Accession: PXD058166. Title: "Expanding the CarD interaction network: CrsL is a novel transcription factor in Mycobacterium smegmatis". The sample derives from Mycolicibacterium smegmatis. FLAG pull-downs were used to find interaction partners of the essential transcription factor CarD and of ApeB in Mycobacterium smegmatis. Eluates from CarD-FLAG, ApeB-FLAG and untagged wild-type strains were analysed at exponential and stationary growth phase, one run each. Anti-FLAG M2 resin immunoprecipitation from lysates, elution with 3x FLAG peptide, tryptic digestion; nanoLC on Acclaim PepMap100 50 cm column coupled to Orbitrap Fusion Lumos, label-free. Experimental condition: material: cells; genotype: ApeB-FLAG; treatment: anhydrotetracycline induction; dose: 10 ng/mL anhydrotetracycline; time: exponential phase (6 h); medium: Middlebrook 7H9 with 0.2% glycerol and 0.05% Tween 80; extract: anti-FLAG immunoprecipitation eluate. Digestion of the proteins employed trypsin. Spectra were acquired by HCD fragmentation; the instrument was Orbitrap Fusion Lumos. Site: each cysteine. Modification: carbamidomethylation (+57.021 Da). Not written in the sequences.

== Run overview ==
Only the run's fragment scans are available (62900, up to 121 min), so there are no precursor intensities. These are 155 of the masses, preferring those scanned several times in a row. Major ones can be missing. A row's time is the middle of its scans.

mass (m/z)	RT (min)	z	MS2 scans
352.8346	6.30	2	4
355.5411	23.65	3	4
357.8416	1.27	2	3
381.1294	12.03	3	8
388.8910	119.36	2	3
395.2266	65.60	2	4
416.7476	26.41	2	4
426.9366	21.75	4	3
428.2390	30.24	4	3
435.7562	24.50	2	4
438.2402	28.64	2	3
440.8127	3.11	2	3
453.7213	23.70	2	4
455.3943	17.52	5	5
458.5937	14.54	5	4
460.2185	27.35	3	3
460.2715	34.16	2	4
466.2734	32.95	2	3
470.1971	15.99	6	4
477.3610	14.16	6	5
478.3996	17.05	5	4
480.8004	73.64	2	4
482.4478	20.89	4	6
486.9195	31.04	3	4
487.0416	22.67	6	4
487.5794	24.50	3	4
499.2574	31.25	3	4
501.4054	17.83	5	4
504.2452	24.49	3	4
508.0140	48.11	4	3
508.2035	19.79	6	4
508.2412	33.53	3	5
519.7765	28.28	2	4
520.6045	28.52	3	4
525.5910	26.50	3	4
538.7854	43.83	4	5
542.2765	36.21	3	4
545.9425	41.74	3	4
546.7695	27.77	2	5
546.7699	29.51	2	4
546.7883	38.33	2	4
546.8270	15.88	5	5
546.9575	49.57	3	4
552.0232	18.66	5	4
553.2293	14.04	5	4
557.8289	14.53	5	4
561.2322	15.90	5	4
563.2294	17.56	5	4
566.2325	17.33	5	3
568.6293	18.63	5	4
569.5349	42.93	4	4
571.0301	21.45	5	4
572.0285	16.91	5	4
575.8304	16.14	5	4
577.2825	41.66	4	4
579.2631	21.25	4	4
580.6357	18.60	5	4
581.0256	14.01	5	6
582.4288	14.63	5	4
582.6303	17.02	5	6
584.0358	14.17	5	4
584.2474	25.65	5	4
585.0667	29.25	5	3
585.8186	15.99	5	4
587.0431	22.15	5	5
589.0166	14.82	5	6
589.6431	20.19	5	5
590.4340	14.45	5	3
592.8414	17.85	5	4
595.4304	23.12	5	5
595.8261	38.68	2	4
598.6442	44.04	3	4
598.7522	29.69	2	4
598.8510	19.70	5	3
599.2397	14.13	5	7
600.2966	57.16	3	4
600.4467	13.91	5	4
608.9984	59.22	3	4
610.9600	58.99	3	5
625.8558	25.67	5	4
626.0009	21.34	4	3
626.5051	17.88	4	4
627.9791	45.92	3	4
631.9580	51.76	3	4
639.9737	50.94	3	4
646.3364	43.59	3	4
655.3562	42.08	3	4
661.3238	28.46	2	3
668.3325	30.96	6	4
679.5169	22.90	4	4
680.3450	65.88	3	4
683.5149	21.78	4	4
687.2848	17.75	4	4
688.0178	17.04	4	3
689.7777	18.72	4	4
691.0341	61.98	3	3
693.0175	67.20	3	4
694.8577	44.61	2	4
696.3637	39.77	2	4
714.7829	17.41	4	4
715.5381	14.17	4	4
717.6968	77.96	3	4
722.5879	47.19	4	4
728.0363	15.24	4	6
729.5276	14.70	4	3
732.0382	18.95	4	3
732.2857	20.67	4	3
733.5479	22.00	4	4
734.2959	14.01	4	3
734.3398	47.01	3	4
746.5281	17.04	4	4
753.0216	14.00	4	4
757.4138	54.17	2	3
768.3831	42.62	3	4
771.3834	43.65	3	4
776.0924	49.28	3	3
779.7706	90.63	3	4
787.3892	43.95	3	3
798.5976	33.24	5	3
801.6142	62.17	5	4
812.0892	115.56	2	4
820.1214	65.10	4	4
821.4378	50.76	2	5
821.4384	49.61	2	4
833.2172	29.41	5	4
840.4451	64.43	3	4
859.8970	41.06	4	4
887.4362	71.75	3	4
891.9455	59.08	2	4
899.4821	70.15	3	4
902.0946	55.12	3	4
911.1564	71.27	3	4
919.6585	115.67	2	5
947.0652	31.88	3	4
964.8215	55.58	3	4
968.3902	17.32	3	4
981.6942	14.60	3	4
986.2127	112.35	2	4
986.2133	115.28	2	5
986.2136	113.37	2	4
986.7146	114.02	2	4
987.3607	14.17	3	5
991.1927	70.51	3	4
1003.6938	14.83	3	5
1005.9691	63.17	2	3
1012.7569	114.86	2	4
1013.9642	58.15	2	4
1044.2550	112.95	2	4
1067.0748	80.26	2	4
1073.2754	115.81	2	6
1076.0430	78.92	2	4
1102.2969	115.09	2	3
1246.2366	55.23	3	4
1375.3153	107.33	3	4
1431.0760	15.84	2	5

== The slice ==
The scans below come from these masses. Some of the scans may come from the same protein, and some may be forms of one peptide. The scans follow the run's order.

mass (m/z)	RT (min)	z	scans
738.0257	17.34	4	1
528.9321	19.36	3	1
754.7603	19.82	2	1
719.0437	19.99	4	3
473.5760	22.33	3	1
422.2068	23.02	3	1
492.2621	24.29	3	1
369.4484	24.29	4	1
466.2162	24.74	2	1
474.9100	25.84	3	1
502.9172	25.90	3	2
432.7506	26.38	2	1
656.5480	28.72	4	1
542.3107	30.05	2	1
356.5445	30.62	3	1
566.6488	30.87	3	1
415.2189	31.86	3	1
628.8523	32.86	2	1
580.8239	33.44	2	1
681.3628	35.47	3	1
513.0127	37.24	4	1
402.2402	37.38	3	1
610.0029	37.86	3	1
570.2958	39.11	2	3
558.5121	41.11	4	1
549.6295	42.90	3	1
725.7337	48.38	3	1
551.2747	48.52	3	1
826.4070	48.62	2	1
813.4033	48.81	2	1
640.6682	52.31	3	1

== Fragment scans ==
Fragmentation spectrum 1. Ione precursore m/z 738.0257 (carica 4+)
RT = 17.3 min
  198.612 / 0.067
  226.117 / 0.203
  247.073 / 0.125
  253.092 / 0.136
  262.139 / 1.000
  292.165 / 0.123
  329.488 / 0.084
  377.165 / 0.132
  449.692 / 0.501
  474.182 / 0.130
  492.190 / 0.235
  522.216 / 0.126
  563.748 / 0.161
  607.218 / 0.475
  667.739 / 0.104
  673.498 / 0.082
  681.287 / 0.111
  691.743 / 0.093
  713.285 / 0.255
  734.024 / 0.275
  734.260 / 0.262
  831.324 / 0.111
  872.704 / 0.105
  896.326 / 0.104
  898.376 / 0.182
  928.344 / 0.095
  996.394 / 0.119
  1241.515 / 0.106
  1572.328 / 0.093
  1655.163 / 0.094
Likeliest peptide: no reliable match

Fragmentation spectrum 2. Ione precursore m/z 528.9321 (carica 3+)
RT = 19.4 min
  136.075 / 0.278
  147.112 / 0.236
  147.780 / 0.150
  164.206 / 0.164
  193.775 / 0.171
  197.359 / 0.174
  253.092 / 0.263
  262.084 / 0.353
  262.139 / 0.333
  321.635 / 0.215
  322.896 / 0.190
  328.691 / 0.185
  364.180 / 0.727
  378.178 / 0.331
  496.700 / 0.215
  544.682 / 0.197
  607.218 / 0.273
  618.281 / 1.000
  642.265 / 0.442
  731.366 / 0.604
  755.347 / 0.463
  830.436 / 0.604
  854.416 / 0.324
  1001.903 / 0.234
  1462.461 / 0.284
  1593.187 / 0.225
Likeliest peptide: TCVSHGIVLGNDGQK (prob. 90%)
Source protein: Isoleucine--tRNA ligase (ileS, A0QX46)
Explained peaks: 147.112 y1 | 262.084 b2 | 321.635 b6++ | 378.178 b7++ | 618.281 y6 | 642.265 b6 | 731.366 y7 | 755.347 b7 | 830.436 y8 | 854.416 b8

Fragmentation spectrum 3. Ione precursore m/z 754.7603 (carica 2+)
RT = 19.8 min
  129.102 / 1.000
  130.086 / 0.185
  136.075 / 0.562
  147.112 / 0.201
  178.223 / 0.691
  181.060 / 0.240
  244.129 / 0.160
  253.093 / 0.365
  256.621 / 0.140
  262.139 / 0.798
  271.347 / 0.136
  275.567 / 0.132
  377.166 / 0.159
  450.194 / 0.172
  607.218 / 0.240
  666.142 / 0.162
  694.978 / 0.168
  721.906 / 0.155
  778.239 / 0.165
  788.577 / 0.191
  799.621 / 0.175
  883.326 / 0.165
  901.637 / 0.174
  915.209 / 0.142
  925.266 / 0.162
Likeliest peptide: unidentified

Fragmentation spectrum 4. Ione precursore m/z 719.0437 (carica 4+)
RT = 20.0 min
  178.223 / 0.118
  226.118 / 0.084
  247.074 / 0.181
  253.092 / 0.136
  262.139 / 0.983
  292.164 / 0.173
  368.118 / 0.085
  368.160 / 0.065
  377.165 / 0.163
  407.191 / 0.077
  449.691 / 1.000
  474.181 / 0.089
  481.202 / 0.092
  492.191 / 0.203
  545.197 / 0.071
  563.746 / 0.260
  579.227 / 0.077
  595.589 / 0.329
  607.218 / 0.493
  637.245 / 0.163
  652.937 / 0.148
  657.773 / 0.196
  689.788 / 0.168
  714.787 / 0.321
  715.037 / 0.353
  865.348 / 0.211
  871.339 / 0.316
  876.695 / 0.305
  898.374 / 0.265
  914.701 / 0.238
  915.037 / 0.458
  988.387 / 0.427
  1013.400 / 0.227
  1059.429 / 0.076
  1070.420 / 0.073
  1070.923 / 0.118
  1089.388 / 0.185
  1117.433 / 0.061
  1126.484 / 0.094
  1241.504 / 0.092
Likeliest peptide: unidentified

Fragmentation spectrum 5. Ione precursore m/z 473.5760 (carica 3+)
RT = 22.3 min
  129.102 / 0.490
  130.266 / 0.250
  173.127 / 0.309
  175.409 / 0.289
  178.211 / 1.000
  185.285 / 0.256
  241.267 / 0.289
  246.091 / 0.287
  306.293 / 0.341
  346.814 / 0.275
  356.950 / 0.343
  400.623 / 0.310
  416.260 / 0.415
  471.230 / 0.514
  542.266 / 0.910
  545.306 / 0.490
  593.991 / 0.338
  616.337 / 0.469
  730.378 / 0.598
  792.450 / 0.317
Likeliest peptide: RAQDAFNAELQR (prob. 99%)
Source protein: Monooxygenase (MSMEG_1030, A0QR91)
Explained peaks: 416.260 y3 | 471.230 b4 | 542.266 b5 | 545.306 y4 | 616.337 y5 | 730.378 y6

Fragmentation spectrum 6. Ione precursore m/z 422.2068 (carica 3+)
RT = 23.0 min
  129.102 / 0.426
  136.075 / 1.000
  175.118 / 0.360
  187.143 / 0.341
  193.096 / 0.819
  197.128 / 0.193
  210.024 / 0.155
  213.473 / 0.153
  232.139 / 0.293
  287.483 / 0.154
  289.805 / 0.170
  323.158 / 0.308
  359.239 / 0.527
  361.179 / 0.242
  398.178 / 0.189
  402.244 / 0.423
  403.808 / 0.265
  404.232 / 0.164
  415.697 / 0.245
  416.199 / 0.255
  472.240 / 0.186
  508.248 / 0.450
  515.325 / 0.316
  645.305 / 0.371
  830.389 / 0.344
Likeliest peptide: GYTLGQHFEGR (prob. 99%)
Source protein: Pyruvate dehydrogenase E1 component (aceE, A0R0B0)
Explained peaks: 136.075 imm Y | 175.118 y1 | 193.096 a2 | 232.139 y2 | 323.158 y5++ | 361.179 y3 | 415.697 y7++ | 416.199 precursor-H2O+++ | 472.240 y8++ | 508.248 y4 | 645.305 y5 | 830.389 y7

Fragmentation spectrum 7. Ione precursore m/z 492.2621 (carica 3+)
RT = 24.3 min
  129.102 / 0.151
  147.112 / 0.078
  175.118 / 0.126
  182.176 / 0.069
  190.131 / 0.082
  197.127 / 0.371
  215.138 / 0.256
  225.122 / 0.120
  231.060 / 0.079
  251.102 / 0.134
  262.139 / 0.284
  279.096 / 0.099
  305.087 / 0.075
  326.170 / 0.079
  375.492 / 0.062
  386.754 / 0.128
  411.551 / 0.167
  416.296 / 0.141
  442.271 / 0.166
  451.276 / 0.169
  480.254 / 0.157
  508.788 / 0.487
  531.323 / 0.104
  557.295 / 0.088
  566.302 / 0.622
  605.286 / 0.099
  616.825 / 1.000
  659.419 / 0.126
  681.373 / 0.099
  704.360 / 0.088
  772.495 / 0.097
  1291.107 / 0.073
Likeliest peptide: ELTDDELKDKLR (prob. 99%)
Source protein: Large ribosomal subunit protein uL29 (rpmC, A0QSD9)
Explained peaks: 175.118 y1 | 215.138 a2 | 225.122 b2-H2O | 231.060 internal DD | 326.170 b3-H2O | 386.754 y6++ | 411.551 y10+++ | 416.296 y3 | 442.271 y7-H2O++ | 451.276 y7++ | 508.788 y8++ | 531.323 y4 | 557.295 y9-H2O++ | 566.302 y9++ | 616.825 y10++ | 659.419 y5 | 772.495 y6

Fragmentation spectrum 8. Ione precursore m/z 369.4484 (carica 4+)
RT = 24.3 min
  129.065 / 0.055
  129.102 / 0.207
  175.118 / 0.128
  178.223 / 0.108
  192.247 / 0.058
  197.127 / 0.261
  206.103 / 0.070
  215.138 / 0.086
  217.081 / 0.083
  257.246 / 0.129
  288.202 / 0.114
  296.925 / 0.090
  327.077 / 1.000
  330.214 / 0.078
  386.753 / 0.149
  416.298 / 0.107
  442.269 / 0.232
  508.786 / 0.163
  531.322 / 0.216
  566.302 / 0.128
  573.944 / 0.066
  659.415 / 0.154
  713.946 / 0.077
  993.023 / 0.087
The same neutral mass as scan 7, in a different charge state and at about the same time. Recurring here: scan 7's y1, y3, y4, y5, y6++, y8++ and y9++.
Likeliest peptide: ELTDDELKDKLR (prob. 99%)
Source protein: Large ribosomal subunit protein uL29 (rpmC, A0QSD9)
Explained peaks: 175.118 y1 | 215.138 a2 | 217.081 internal TD | 288.202 y2 | 330.214 y5++ | 386.753 y6++ | 416.298 y3 | 442.269 y7-H2O++ | 508.786 y8++ | 531.322 y4 | 566.302 y9++ | 659.415 y5

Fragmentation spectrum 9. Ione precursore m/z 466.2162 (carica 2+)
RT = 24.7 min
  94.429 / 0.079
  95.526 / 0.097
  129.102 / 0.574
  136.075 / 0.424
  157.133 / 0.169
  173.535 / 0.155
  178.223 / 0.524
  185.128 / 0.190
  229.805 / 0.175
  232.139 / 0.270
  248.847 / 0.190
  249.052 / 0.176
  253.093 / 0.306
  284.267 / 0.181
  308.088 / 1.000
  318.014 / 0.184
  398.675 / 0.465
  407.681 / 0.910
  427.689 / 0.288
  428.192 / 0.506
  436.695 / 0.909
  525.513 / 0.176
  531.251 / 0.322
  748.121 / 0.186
Likeliest peptide: no confident match

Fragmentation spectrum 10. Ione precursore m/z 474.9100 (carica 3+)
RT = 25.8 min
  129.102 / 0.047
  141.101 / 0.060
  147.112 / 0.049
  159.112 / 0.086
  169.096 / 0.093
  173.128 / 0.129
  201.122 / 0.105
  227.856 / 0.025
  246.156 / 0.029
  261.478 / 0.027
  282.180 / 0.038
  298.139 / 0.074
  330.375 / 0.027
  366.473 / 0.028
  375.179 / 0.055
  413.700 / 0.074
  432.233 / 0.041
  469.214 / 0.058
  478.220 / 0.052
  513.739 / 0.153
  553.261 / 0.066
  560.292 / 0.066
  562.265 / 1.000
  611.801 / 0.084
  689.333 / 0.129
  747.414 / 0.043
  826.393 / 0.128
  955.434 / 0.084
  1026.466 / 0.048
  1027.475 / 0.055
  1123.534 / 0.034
Likeliest peptide: ISVPAEHEQWAR (prob. 99%)
Source protein: Isoleucine--tRNA ligase (ileS, A0QX46)
Explained peaks: 141.101 internal PA-CO | 169.096 internal PA | 173.128 a2 | 201.122 b2 | 246.156 y2 | 282.180 b3-H2O | 298.139 internal PAE | 375.179 y9+++ | 413.700 y6++ | 432.233 y3 | 469.214 y7-H2O++ | 478.220 y7++ | 513.739 y8++ | 553.261 y9-H2O++ | 560.292 y4 | 562.265 y9++ | 611.801 y10++ | 689.333 y5 | 826.393 y6 | 955.434 y7 | 1026.466 y8 | 1027.475 y8 isotope

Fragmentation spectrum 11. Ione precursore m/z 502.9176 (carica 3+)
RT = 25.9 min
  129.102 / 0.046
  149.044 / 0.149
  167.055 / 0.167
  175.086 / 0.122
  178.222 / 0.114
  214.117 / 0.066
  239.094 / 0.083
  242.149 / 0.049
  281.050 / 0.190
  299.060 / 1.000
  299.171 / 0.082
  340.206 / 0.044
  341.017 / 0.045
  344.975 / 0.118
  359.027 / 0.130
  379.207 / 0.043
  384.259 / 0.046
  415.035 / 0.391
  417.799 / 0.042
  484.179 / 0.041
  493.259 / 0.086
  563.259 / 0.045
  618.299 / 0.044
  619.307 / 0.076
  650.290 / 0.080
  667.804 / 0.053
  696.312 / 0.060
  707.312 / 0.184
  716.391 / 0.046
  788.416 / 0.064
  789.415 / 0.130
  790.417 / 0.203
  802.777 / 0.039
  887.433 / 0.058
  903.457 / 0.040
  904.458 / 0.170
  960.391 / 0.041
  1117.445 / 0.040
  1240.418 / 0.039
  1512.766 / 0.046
Likeliest peptide: no peptide assigned

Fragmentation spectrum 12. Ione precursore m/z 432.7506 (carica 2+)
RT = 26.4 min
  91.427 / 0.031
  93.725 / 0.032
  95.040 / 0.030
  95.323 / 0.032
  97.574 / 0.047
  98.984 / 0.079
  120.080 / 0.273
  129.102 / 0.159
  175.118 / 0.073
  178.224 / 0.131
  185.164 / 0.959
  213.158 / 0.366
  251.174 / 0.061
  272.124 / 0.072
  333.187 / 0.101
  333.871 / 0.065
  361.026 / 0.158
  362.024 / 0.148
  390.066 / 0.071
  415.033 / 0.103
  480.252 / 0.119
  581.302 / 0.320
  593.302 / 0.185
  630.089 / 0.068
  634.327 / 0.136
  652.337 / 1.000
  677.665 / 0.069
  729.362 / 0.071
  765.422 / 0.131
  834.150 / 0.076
Likeliest peptide: VLATFTGR (prob. 99%)
Source protein: Isoleucine--tRNA ligase (ileS, A0QX46)
Explained peaks: 120.080 imm F | 175.118 y1 | 185.164 a2 | 213.158 b2 | 333.187 y3 | 480.252 y4 | 581.302 y5 | 634.327 y6-H2O | 652.337 y6 | 765.422 y7

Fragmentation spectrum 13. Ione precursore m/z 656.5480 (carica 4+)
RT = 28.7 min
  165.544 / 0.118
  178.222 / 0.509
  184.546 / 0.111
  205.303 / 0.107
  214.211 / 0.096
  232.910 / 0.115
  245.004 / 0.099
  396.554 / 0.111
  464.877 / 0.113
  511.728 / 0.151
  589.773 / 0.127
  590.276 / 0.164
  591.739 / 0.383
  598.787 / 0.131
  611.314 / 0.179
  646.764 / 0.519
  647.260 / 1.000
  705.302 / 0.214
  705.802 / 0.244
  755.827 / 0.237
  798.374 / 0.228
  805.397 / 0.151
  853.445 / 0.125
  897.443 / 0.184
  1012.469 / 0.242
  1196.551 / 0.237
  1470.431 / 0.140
Likeliest peptide: TGIHPEYVDTTVQCGCGHSFTTR (prob. 90%)
Source protein: Large ribosomal subunit protein bL31 (rpmE, A0R215)
Explained peaks: 511.728 y9++ | 591.739 y10++ | 598.787 b11-H2O++ | 611.314 y5 | 646.764 y11-H2O++ | 647.260 y11-NH3++ | 705.302 y12++ | 705.802 y12++ isotope | 755.827 y13++ | 798.374 b7 | 805.397 y7 | 897.443 b8 | 1012.469 b9 | 1196.551 b11-H2O

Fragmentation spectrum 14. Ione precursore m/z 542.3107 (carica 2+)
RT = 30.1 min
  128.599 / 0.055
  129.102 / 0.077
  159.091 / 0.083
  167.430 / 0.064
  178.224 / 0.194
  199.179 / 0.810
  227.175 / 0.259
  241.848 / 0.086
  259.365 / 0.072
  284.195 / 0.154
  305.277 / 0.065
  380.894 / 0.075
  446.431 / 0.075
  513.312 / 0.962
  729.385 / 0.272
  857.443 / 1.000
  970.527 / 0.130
Likeliest peptide: ILGATDPQLR (prob. 99%)
Source protein: N5-carboxyaminoimidazole ribonucleotide mutase (purE, I7G6I4)
Explained peaks: 199.179 a2 | 227.175 b2 | 284.195 b3 | 513.312 y4 | 729.385 y6 | 857.443 y8 | 970.527 y9

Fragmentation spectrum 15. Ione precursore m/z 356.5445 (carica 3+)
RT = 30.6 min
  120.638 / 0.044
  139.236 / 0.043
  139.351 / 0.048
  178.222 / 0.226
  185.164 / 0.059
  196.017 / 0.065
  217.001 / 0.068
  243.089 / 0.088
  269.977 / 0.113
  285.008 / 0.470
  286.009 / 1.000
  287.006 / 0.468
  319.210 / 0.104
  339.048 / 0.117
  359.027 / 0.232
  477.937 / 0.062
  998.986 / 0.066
Likeliest peptide: no reliable match

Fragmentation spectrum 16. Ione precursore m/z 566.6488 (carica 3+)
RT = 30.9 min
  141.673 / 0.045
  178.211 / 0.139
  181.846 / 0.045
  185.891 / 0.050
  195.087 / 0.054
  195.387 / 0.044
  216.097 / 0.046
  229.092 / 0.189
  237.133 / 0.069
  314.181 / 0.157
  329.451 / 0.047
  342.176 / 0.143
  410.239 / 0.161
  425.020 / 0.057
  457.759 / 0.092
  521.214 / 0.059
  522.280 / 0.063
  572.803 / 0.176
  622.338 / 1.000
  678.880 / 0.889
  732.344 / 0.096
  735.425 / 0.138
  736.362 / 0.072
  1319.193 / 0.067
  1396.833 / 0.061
Likeliest peptide: GGNLIVTEQGIREGVR (prob. 90%)
Source protein: Isoleucine--tRNA ligase (ileS, A0QX46)
Explained peaks: 229.092 b3 | 314.181 y3-NH3 | 342.176 b4 | 457.759 y8++ | 522.280 y9++ | 572.803 y10++ | 622.338 y11++ | 678.880 y12++ | 735.425 y13++

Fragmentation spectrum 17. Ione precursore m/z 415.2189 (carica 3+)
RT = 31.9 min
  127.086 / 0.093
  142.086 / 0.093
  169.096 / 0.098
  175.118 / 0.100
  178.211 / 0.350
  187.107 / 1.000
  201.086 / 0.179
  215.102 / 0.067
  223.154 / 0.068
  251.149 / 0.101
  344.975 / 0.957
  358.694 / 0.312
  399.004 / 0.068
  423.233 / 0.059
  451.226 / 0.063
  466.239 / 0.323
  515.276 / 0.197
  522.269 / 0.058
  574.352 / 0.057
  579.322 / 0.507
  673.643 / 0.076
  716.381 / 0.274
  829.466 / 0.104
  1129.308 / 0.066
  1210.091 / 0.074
Likeliest peptide: DVAELHLYQR (prob. 99%)
Source protein: Monooxygenase (MSMEG_1030, A0QR91)
Explained peaks: 175.118 y1 | 187.107 a2 | 201.086 internal AE | 215.102 b2 | 223.154 internal LH-CO | 251.149 internal LH | 358.694 y5++ | 451.226 internal AELH | 466.239 y3 | 515.276 y8++ | 579.322 y4 | 716.381 y5 | 829.466 y6

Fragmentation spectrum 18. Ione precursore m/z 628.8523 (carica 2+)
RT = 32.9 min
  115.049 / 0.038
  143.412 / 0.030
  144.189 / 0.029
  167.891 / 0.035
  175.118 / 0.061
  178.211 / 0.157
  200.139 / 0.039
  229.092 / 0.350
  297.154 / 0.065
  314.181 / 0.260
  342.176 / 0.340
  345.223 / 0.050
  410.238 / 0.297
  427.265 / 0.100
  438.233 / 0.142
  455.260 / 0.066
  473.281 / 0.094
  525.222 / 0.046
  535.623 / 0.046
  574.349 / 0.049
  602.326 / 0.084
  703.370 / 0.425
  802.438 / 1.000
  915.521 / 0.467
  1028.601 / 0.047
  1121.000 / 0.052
Likeliest peptide: GGNLIVTEQGIR (prob. 99%)
Source protein: Isoleucine--tRNA ligase (ileS, A0QX46)
Explained peaks: 115.049 b2 | 175.118 y1 | 229.092 b3 | 314.181 a4 | 342.176 b4 | 345.223 y3 | 427.265 a5 | 438.233 b5-NH3 | 455.260 b5 | 473.281 y4 | 602.326 y5 | 703.370 y6 | 802.438 y7 | 915.521 y8 | 1028.601 y9

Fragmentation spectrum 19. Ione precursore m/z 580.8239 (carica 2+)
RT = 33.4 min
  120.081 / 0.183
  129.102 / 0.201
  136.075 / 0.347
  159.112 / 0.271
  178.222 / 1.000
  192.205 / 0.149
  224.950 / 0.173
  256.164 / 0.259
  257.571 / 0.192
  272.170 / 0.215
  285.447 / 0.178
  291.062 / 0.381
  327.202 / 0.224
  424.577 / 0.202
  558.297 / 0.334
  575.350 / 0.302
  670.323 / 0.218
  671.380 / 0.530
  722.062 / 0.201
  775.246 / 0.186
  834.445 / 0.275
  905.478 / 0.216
Likeliest peptide: AALAYLSAQPR (prob. 99%)
Source protein: O-methyltransferase Omt (omt, I7GBD4)
Explained peaks: 136.075 imm Y | 256.164 b3 | 272.170 y2 | 327.202 b4 | 558.297 y5 | 671.380 y6 | 834.445 y7 | 905.478 y8

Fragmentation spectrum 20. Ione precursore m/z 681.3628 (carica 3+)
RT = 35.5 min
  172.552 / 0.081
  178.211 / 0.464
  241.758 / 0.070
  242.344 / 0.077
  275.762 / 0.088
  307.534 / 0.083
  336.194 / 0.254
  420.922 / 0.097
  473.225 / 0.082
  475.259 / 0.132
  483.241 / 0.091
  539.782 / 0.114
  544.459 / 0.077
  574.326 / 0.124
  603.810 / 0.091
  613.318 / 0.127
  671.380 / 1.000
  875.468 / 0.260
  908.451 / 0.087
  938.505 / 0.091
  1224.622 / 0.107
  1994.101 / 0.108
Likeliest peptide: LLDRPTNGAGTAGFPVVSGGR (prob. 90%)
Source protein: Transcriptional regulator, CdaR, putative (MSMEG_4006, A0QZF4)
Explained peaks: 336.194 y7++ | 475.259 y5 | 539.782 b11-H2O++ | 574.326 y6 | 603.810 b13-H2O++ | 671.380 y7 | 875.468 y9 | 908.451 y19++ | 938.505 b9 | 1224.622 b13

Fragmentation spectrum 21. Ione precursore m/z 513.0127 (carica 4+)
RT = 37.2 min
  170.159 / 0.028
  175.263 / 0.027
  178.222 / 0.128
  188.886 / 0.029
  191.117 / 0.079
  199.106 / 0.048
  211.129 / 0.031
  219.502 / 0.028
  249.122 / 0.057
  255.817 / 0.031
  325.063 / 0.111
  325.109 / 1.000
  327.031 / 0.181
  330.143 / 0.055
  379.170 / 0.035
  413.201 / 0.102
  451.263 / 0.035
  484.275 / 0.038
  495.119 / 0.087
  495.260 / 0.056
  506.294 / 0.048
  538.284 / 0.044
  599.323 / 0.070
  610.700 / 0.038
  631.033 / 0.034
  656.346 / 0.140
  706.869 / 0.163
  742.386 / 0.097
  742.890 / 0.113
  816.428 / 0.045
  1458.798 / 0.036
Likeliest peptide: EFAAFATNADRPVAHYLR (prob. 90%)
Source protein: Dienelactone hydrolase family protein (MSMEG_5236, A0R2U5)
Explained peaks: 249.122 a2 | 330.143 b3-H2O | 451.263 y3 | 495.260 y13+++ | 506.294 y8++ | 599.323 y10++ | 656.346 y11++ | 706.869 y12++ | 742.386 y13++ | 742.890 y13++ isotope

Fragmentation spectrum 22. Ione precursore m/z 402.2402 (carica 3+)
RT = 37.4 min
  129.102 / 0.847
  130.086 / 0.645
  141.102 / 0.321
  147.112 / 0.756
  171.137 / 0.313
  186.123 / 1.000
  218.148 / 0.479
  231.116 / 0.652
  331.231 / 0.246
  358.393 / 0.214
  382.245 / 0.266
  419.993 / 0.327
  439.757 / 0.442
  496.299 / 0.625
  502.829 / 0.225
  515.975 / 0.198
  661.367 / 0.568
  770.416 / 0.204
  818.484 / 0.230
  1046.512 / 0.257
Likeliest peptide: NVLDRYILAK (prob. 99%)
Source protein: Isoleucine--tRNA ligase (ileS, A0QX46)
Explained peaks: 129.102 y1-H2O | 130.086 y1-NH3 | 147.112 y1 | 186.123 a2 | 218.148 y2 | 331.231 y3 | 382.245 y6++ | 439.757 y7++ | 496.299 y8++

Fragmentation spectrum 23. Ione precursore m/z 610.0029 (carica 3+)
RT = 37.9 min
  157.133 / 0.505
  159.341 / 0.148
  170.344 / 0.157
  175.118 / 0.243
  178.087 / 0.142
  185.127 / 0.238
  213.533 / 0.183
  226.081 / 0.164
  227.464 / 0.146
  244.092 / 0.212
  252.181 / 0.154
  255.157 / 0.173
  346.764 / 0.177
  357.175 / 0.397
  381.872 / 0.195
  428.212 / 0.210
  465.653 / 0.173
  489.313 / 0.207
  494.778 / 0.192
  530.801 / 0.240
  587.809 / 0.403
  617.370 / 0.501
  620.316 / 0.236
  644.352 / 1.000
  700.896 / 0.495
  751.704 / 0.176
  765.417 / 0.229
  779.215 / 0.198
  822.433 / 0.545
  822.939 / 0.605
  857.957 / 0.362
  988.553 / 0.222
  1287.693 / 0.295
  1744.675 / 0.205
Likeliest peptide: LANEILDASNGLGASVKR (prob. 99%)
Source protein: Small ribosomal subunit protein uS7 (rpsG, A0QS97)
Explained peaks: 157.133 a2 | 175.118 y1 | 185.127 b2 | 226.081 internal NE-H2O | 244.092 internal NE | 357.175 internal NEI | 428.212 b4 | 489.313 y4 | 494.778 y10++ | 587.809 y12++ | 617.370 y6 | 644.352 y13++ | 700.896 y14++ | 765.417 y15++ | 822.433 y16++ | 822.939 y16++ isotope | 857.957 y17++ | 988.553 y10 | 1287.693 y13

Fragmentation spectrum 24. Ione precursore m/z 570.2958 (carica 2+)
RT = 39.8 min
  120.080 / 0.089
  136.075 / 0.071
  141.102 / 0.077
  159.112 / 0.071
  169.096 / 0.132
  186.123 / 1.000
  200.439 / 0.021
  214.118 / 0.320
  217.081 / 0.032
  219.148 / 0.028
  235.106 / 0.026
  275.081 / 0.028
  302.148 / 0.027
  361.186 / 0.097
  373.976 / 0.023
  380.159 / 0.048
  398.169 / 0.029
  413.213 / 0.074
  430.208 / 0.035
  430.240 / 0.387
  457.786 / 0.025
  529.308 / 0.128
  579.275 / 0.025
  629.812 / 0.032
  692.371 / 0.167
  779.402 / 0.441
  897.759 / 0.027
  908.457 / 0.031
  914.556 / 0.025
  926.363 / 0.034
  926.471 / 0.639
Likeliest peptide: NVFSYVPGTR (prob. 99%)
Source protein: Monooxygenase (MSMEG_1030, A0QR91)
Explained peaks: 120.080 imm F | 136.075 imm Y | 186.123 a2 | 214.118 b2 | 235.106 internal FS | 361.186 b3 | 380.159 internal FSY-H2O | 398.169 internal FSY | 413.213 y4-NH3 | 430.208 b4-H2O | 430.240 y4 | 529.308 y5 | 692.371 y6 | 779.402 y7 | 908.457 y8-H2O | 926.471 y8

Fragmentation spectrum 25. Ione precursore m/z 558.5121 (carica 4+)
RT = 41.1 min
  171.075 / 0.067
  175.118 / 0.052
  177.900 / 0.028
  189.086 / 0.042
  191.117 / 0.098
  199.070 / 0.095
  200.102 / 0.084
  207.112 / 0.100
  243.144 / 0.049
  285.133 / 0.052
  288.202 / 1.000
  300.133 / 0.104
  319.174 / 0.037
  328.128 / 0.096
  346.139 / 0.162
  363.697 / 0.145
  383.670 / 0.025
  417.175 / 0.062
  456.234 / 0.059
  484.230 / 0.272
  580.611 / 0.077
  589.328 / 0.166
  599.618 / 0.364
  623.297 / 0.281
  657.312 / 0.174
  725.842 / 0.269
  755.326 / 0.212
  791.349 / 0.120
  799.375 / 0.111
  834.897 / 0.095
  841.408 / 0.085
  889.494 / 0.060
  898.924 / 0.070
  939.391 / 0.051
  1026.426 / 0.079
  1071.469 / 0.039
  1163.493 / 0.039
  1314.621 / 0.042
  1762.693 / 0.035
Likeliest peptide: ESFAGAAFHSAQWDHSVDLR (prob. 99%)
Source protein: Monooxygenase (MSMEG_1030, A0QR91)
Explained peaks: 175.118 y1 | 189.086 a2 | 199.070 b2-H2O | 200.102 internal AQ | 285.133 internal FH | 288.202 y2 | 346.139 b3-H2O | 363.697 y6++ | 417.175 b4-H2O | 484.230 y12+++ | 580.611 y15+++ | 589.328 y5 | 599.618 y16+++ | 623.297 y17+++ | 657.312 y11++ | 725.842 y12++ | 799.375 y13++ | 834.897 y14++ | 841.408 y7 | 898.924 y16++

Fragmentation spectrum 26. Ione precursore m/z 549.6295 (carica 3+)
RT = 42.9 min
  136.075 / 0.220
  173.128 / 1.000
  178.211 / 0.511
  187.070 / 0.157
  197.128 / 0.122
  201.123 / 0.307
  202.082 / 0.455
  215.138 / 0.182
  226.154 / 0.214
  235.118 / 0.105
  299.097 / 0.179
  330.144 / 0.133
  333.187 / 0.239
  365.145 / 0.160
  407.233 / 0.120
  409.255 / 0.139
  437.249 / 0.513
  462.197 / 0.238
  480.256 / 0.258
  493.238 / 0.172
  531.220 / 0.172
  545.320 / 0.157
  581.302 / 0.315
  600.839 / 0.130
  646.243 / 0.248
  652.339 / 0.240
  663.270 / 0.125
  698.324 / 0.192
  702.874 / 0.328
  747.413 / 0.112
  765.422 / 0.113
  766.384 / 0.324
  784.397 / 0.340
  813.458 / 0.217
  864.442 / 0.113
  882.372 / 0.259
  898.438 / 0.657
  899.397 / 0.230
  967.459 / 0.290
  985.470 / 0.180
Against scan 12, the neutral mass is about 782.38 Da heavier. Shared peaks include that scan's y3, y4, y5, y6 and y7.
Likeliest peptide: ELGEEPKVLATFTGR (prob. 99%)
Source protein: Isoleucine--tRNA ligase (ileS, A0QX46)
Explained peaks: 215.138 a2 | 333.187 y3 | 480.256 y4 | 545.320 y10++ | 581.302 y5 | 600.839 y11-H2O++ | 652.339 y6 | 702.874 y13++ | 747.413 y7-H2O | 765.422 y7 | 864.442 b8-H2O

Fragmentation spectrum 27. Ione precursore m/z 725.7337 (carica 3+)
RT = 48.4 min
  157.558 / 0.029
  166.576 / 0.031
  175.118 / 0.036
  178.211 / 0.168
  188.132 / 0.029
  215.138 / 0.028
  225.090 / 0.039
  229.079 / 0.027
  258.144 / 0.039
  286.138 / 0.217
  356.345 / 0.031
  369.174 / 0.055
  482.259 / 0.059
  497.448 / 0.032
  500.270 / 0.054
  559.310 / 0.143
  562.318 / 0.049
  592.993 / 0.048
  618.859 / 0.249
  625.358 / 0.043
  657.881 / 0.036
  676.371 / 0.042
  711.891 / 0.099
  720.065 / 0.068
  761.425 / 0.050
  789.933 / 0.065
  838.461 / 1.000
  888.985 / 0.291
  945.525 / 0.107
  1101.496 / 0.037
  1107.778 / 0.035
Likeliest peptide: DGLLTPGVADLGPGGISGRPVAR (prob. 90%)
Source protein: Dihydroorotate dehydrogenase (quinone) (pyrD, A0QZY9)
Explained peaks: 175.118 y1 | 215.138 internal LT | 258.144 a3 | 286.138 b3 | 482.259 b5-H2O | 500.270 b5 | 562.318 y12++ | 618.859 y13++ | 676.371 y14++ | 711.891 y15++ | 761.425 y16++ | 789.933 y17++ | 838.461 y18++ | 888.985 y19++ | 945.525 y20++

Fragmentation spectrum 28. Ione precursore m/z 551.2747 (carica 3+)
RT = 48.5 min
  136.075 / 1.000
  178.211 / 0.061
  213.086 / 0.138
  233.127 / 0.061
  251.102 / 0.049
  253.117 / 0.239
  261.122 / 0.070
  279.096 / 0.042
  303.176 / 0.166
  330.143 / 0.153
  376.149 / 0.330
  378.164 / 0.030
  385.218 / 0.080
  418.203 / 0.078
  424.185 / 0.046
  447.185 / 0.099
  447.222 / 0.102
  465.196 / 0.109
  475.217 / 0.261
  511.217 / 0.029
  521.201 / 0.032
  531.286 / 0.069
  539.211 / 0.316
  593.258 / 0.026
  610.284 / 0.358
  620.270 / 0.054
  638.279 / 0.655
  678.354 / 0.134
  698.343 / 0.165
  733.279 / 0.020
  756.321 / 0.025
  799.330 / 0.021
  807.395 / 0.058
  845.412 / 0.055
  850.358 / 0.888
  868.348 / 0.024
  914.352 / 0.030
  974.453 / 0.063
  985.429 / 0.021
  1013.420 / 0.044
Likeliest peptide: RLDPSEFEFLDQR (prob. 90%)
Source protein: Monooxygenase (MSMEG_1030, A0QR91)
Explained peaks: 233.127 b4-NH3++ | 303.176 y2 | 385.218 b3 | 418.203 y3 | 531.286 y4 | 678.354 y5 | 698.343 b6 | 807.395 y6 | 845.412 b7 | 974.453 b8

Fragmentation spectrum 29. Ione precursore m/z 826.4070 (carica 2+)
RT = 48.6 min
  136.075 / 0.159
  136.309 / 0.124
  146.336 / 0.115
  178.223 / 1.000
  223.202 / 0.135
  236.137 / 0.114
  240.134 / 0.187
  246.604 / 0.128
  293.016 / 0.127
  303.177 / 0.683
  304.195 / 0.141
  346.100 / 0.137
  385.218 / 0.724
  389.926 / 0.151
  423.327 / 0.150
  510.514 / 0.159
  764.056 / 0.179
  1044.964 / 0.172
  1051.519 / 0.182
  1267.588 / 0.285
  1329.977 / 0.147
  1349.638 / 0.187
Likeliest peptide: RLDPSEFEFLDQR (prob. 60%)
Source protein: Monooxygenase (MSMEG_1030, A0QR91), if the peptide is right
Explained peaks: 303.177 y2 | 385.218 b3 | 1267.588 y10 | 1349.638 b11

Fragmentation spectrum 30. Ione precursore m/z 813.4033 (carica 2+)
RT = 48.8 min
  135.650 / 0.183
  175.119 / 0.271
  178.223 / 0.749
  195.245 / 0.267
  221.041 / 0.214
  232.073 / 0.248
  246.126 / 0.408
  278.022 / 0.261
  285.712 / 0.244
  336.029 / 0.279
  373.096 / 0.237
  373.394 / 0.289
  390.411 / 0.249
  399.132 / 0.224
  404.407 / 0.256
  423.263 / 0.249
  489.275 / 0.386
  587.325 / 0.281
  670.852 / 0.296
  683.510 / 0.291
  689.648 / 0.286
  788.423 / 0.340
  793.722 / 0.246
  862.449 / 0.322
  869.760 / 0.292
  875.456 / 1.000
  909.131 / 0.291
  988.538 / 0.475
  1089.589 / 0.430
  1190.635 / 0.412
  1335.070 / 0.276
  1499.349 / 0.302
Likeliest peptide: ACGFTTLSEAVGSAVR (prob. 99%)
Source protein: Dihydroorotate dehydrogenase (quinone) (pyrD, A0QZY9)
Explained peaks: 175.119 y1 | 232.073 b2 | 489.275 y5 | 788.423 y8 | 875.456 y9 | 988.538 y10 | 1089.589 y11 | 1190.635 y12

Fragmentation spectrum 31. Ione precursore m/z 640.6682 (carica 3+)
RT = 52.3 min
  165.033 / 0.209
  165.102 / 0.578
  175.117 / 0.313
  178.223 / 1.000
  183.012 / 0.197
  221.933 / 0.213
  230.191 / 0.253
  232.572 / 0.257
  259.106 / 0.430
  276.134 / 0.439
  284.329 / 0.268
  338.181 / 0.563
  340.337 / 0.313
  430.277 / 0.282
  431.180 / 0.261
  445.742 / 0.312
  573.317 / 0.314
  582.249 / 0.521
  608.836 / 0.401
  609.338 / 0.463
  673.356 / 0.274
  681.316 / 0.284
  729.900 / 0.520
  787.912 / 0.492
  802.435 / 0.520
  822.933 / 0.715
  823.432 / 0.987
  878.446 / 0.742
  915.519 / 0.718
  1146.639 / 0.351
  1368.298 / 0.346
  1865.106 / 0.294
Likeliest peptide: FQADLEAMVLEKDAALR (prob. 99%)
Source protein: N5-carboxyaminoimidazole ribonucleotide mutase (purE, I7G6I4)
Explained peaks: 175.117 y1 | 259.106 b2-NH3 | 276.134 b2 | 430.277 y4 | 573.317 y10++ | 608.836 y11++ | 609.338 y11++ isotope | 673.356 y12++ | 729.900 y13++ | 802.435 y7 | 822.933 y15++ | 823.432 y15++ isotope | 878.446 y16-NH3++ | 915.519 y8

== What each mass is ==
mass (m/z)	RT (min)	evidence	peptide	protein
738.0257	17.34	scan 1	unassigned	-
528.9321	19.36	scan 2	TCVSHGIVLGNDGQK	ileS
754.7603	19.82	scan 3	unassigned	-
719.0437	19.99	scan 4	unassigned	-
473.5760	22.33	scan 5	RAQDAFNAELQR	Monooxygenase (A0QR91)
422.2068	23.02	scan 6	GYTLGQHFEGR	aceE
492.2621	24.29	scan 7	ELTDDELKDKLR	rpmC
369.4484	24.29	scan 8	ELTDDELKDKLR	rpmC
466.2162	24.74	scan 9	unassigned	-
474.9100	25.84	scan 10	ISVPAEHEQWAR	ileS
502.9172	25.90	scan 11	unassigned	-
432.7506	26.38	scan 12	VLATFTGR	ileS
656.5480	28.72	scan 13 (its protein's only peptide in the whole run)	TGIHPEYVDTTVQCGCGHSFTTR	rpmE (rests on one peptide)
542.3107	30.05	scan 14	ILGATDPQLR	purE
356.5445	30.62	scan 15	unassigned	-
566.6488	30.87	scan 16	GGNLIVTEQGIREGVR	ileS
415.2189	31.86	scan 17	DVAELHLYQR	Monooxygenase (A0QR91)
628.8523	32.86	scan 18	GGNLIVTEQGIR	ileS
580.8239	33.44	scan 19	AALAYLSAQPR	omt
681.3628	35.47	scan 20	LLDRPTNGAGTAGFPVVSGGR	Transcriptional regulator, CdaR, putative (A0QZF4)
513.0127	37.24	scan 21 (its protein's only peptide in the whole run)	EFAAFATNADRPVAHYLR	Dienelactone hydrolase family protein (A0R2U5) (rests on one peptide)
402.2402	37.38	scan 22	NVLDRYILAK	ileS
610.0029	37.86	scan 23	LANEILDASNGLGASVKR	rpsG
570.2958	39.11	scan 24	NVFSYVPGTR	Monooxygenase (A0QR91)
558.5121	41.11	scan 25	ESFAGAAFHSAQWDHSVDLR	Monooxygenase (A0QR91)
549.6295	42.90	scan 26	ELGEEPKVLATFTGR	ileS
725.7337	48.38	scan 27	DGLLTPGVADLGPGGISGRPVAR	pyrD
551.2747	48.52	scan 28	RLDPSEFEFLDQR	Monooxygenase (A0QR91)
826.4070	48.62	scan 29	RLDPSEFEFLDQR (uncertain)	Monooxygenase (A0QR91), if the peptide is right
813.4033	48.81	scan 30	ACGFTTLSEAVGSAVR	pyrD
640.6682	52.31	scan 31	FQADLEAMVLEKDAALR	purE

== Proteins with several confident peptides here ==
- Scans 2, 10, 12, 16, 18, 22 and 26: 7 peptides of Isoleucine--tRNA ligase (ileS, A0QX46). These scans cover residues 274-288, 604-618, 653-668, 697-706 and 992-1003 of its 1040 residues.
- Scans 5, 17, 24, 25 and 28: 5 peptides of Monooxygenase (MSMEG_1030, A0QR91). These scans cover residues 155-174, 197-206, 225-234, 431-442 and 482-494 of its 499 residues. Scan 29 may belong here too.
- Scans 14 and 31: 2 peptides of N5-carboxyaminoimidazole ribonucleotide mutase (purE, I7G6I4). These scans cover residues 131-140 and 146-162 of its 169 residues.
- Scans 27 and 30: 2 peptides of Dihydroorotate dehydrogenase (quinone) (pyrD, A0QZY9). These scans cover residues 248-270 and 339-354 of its 354 residues.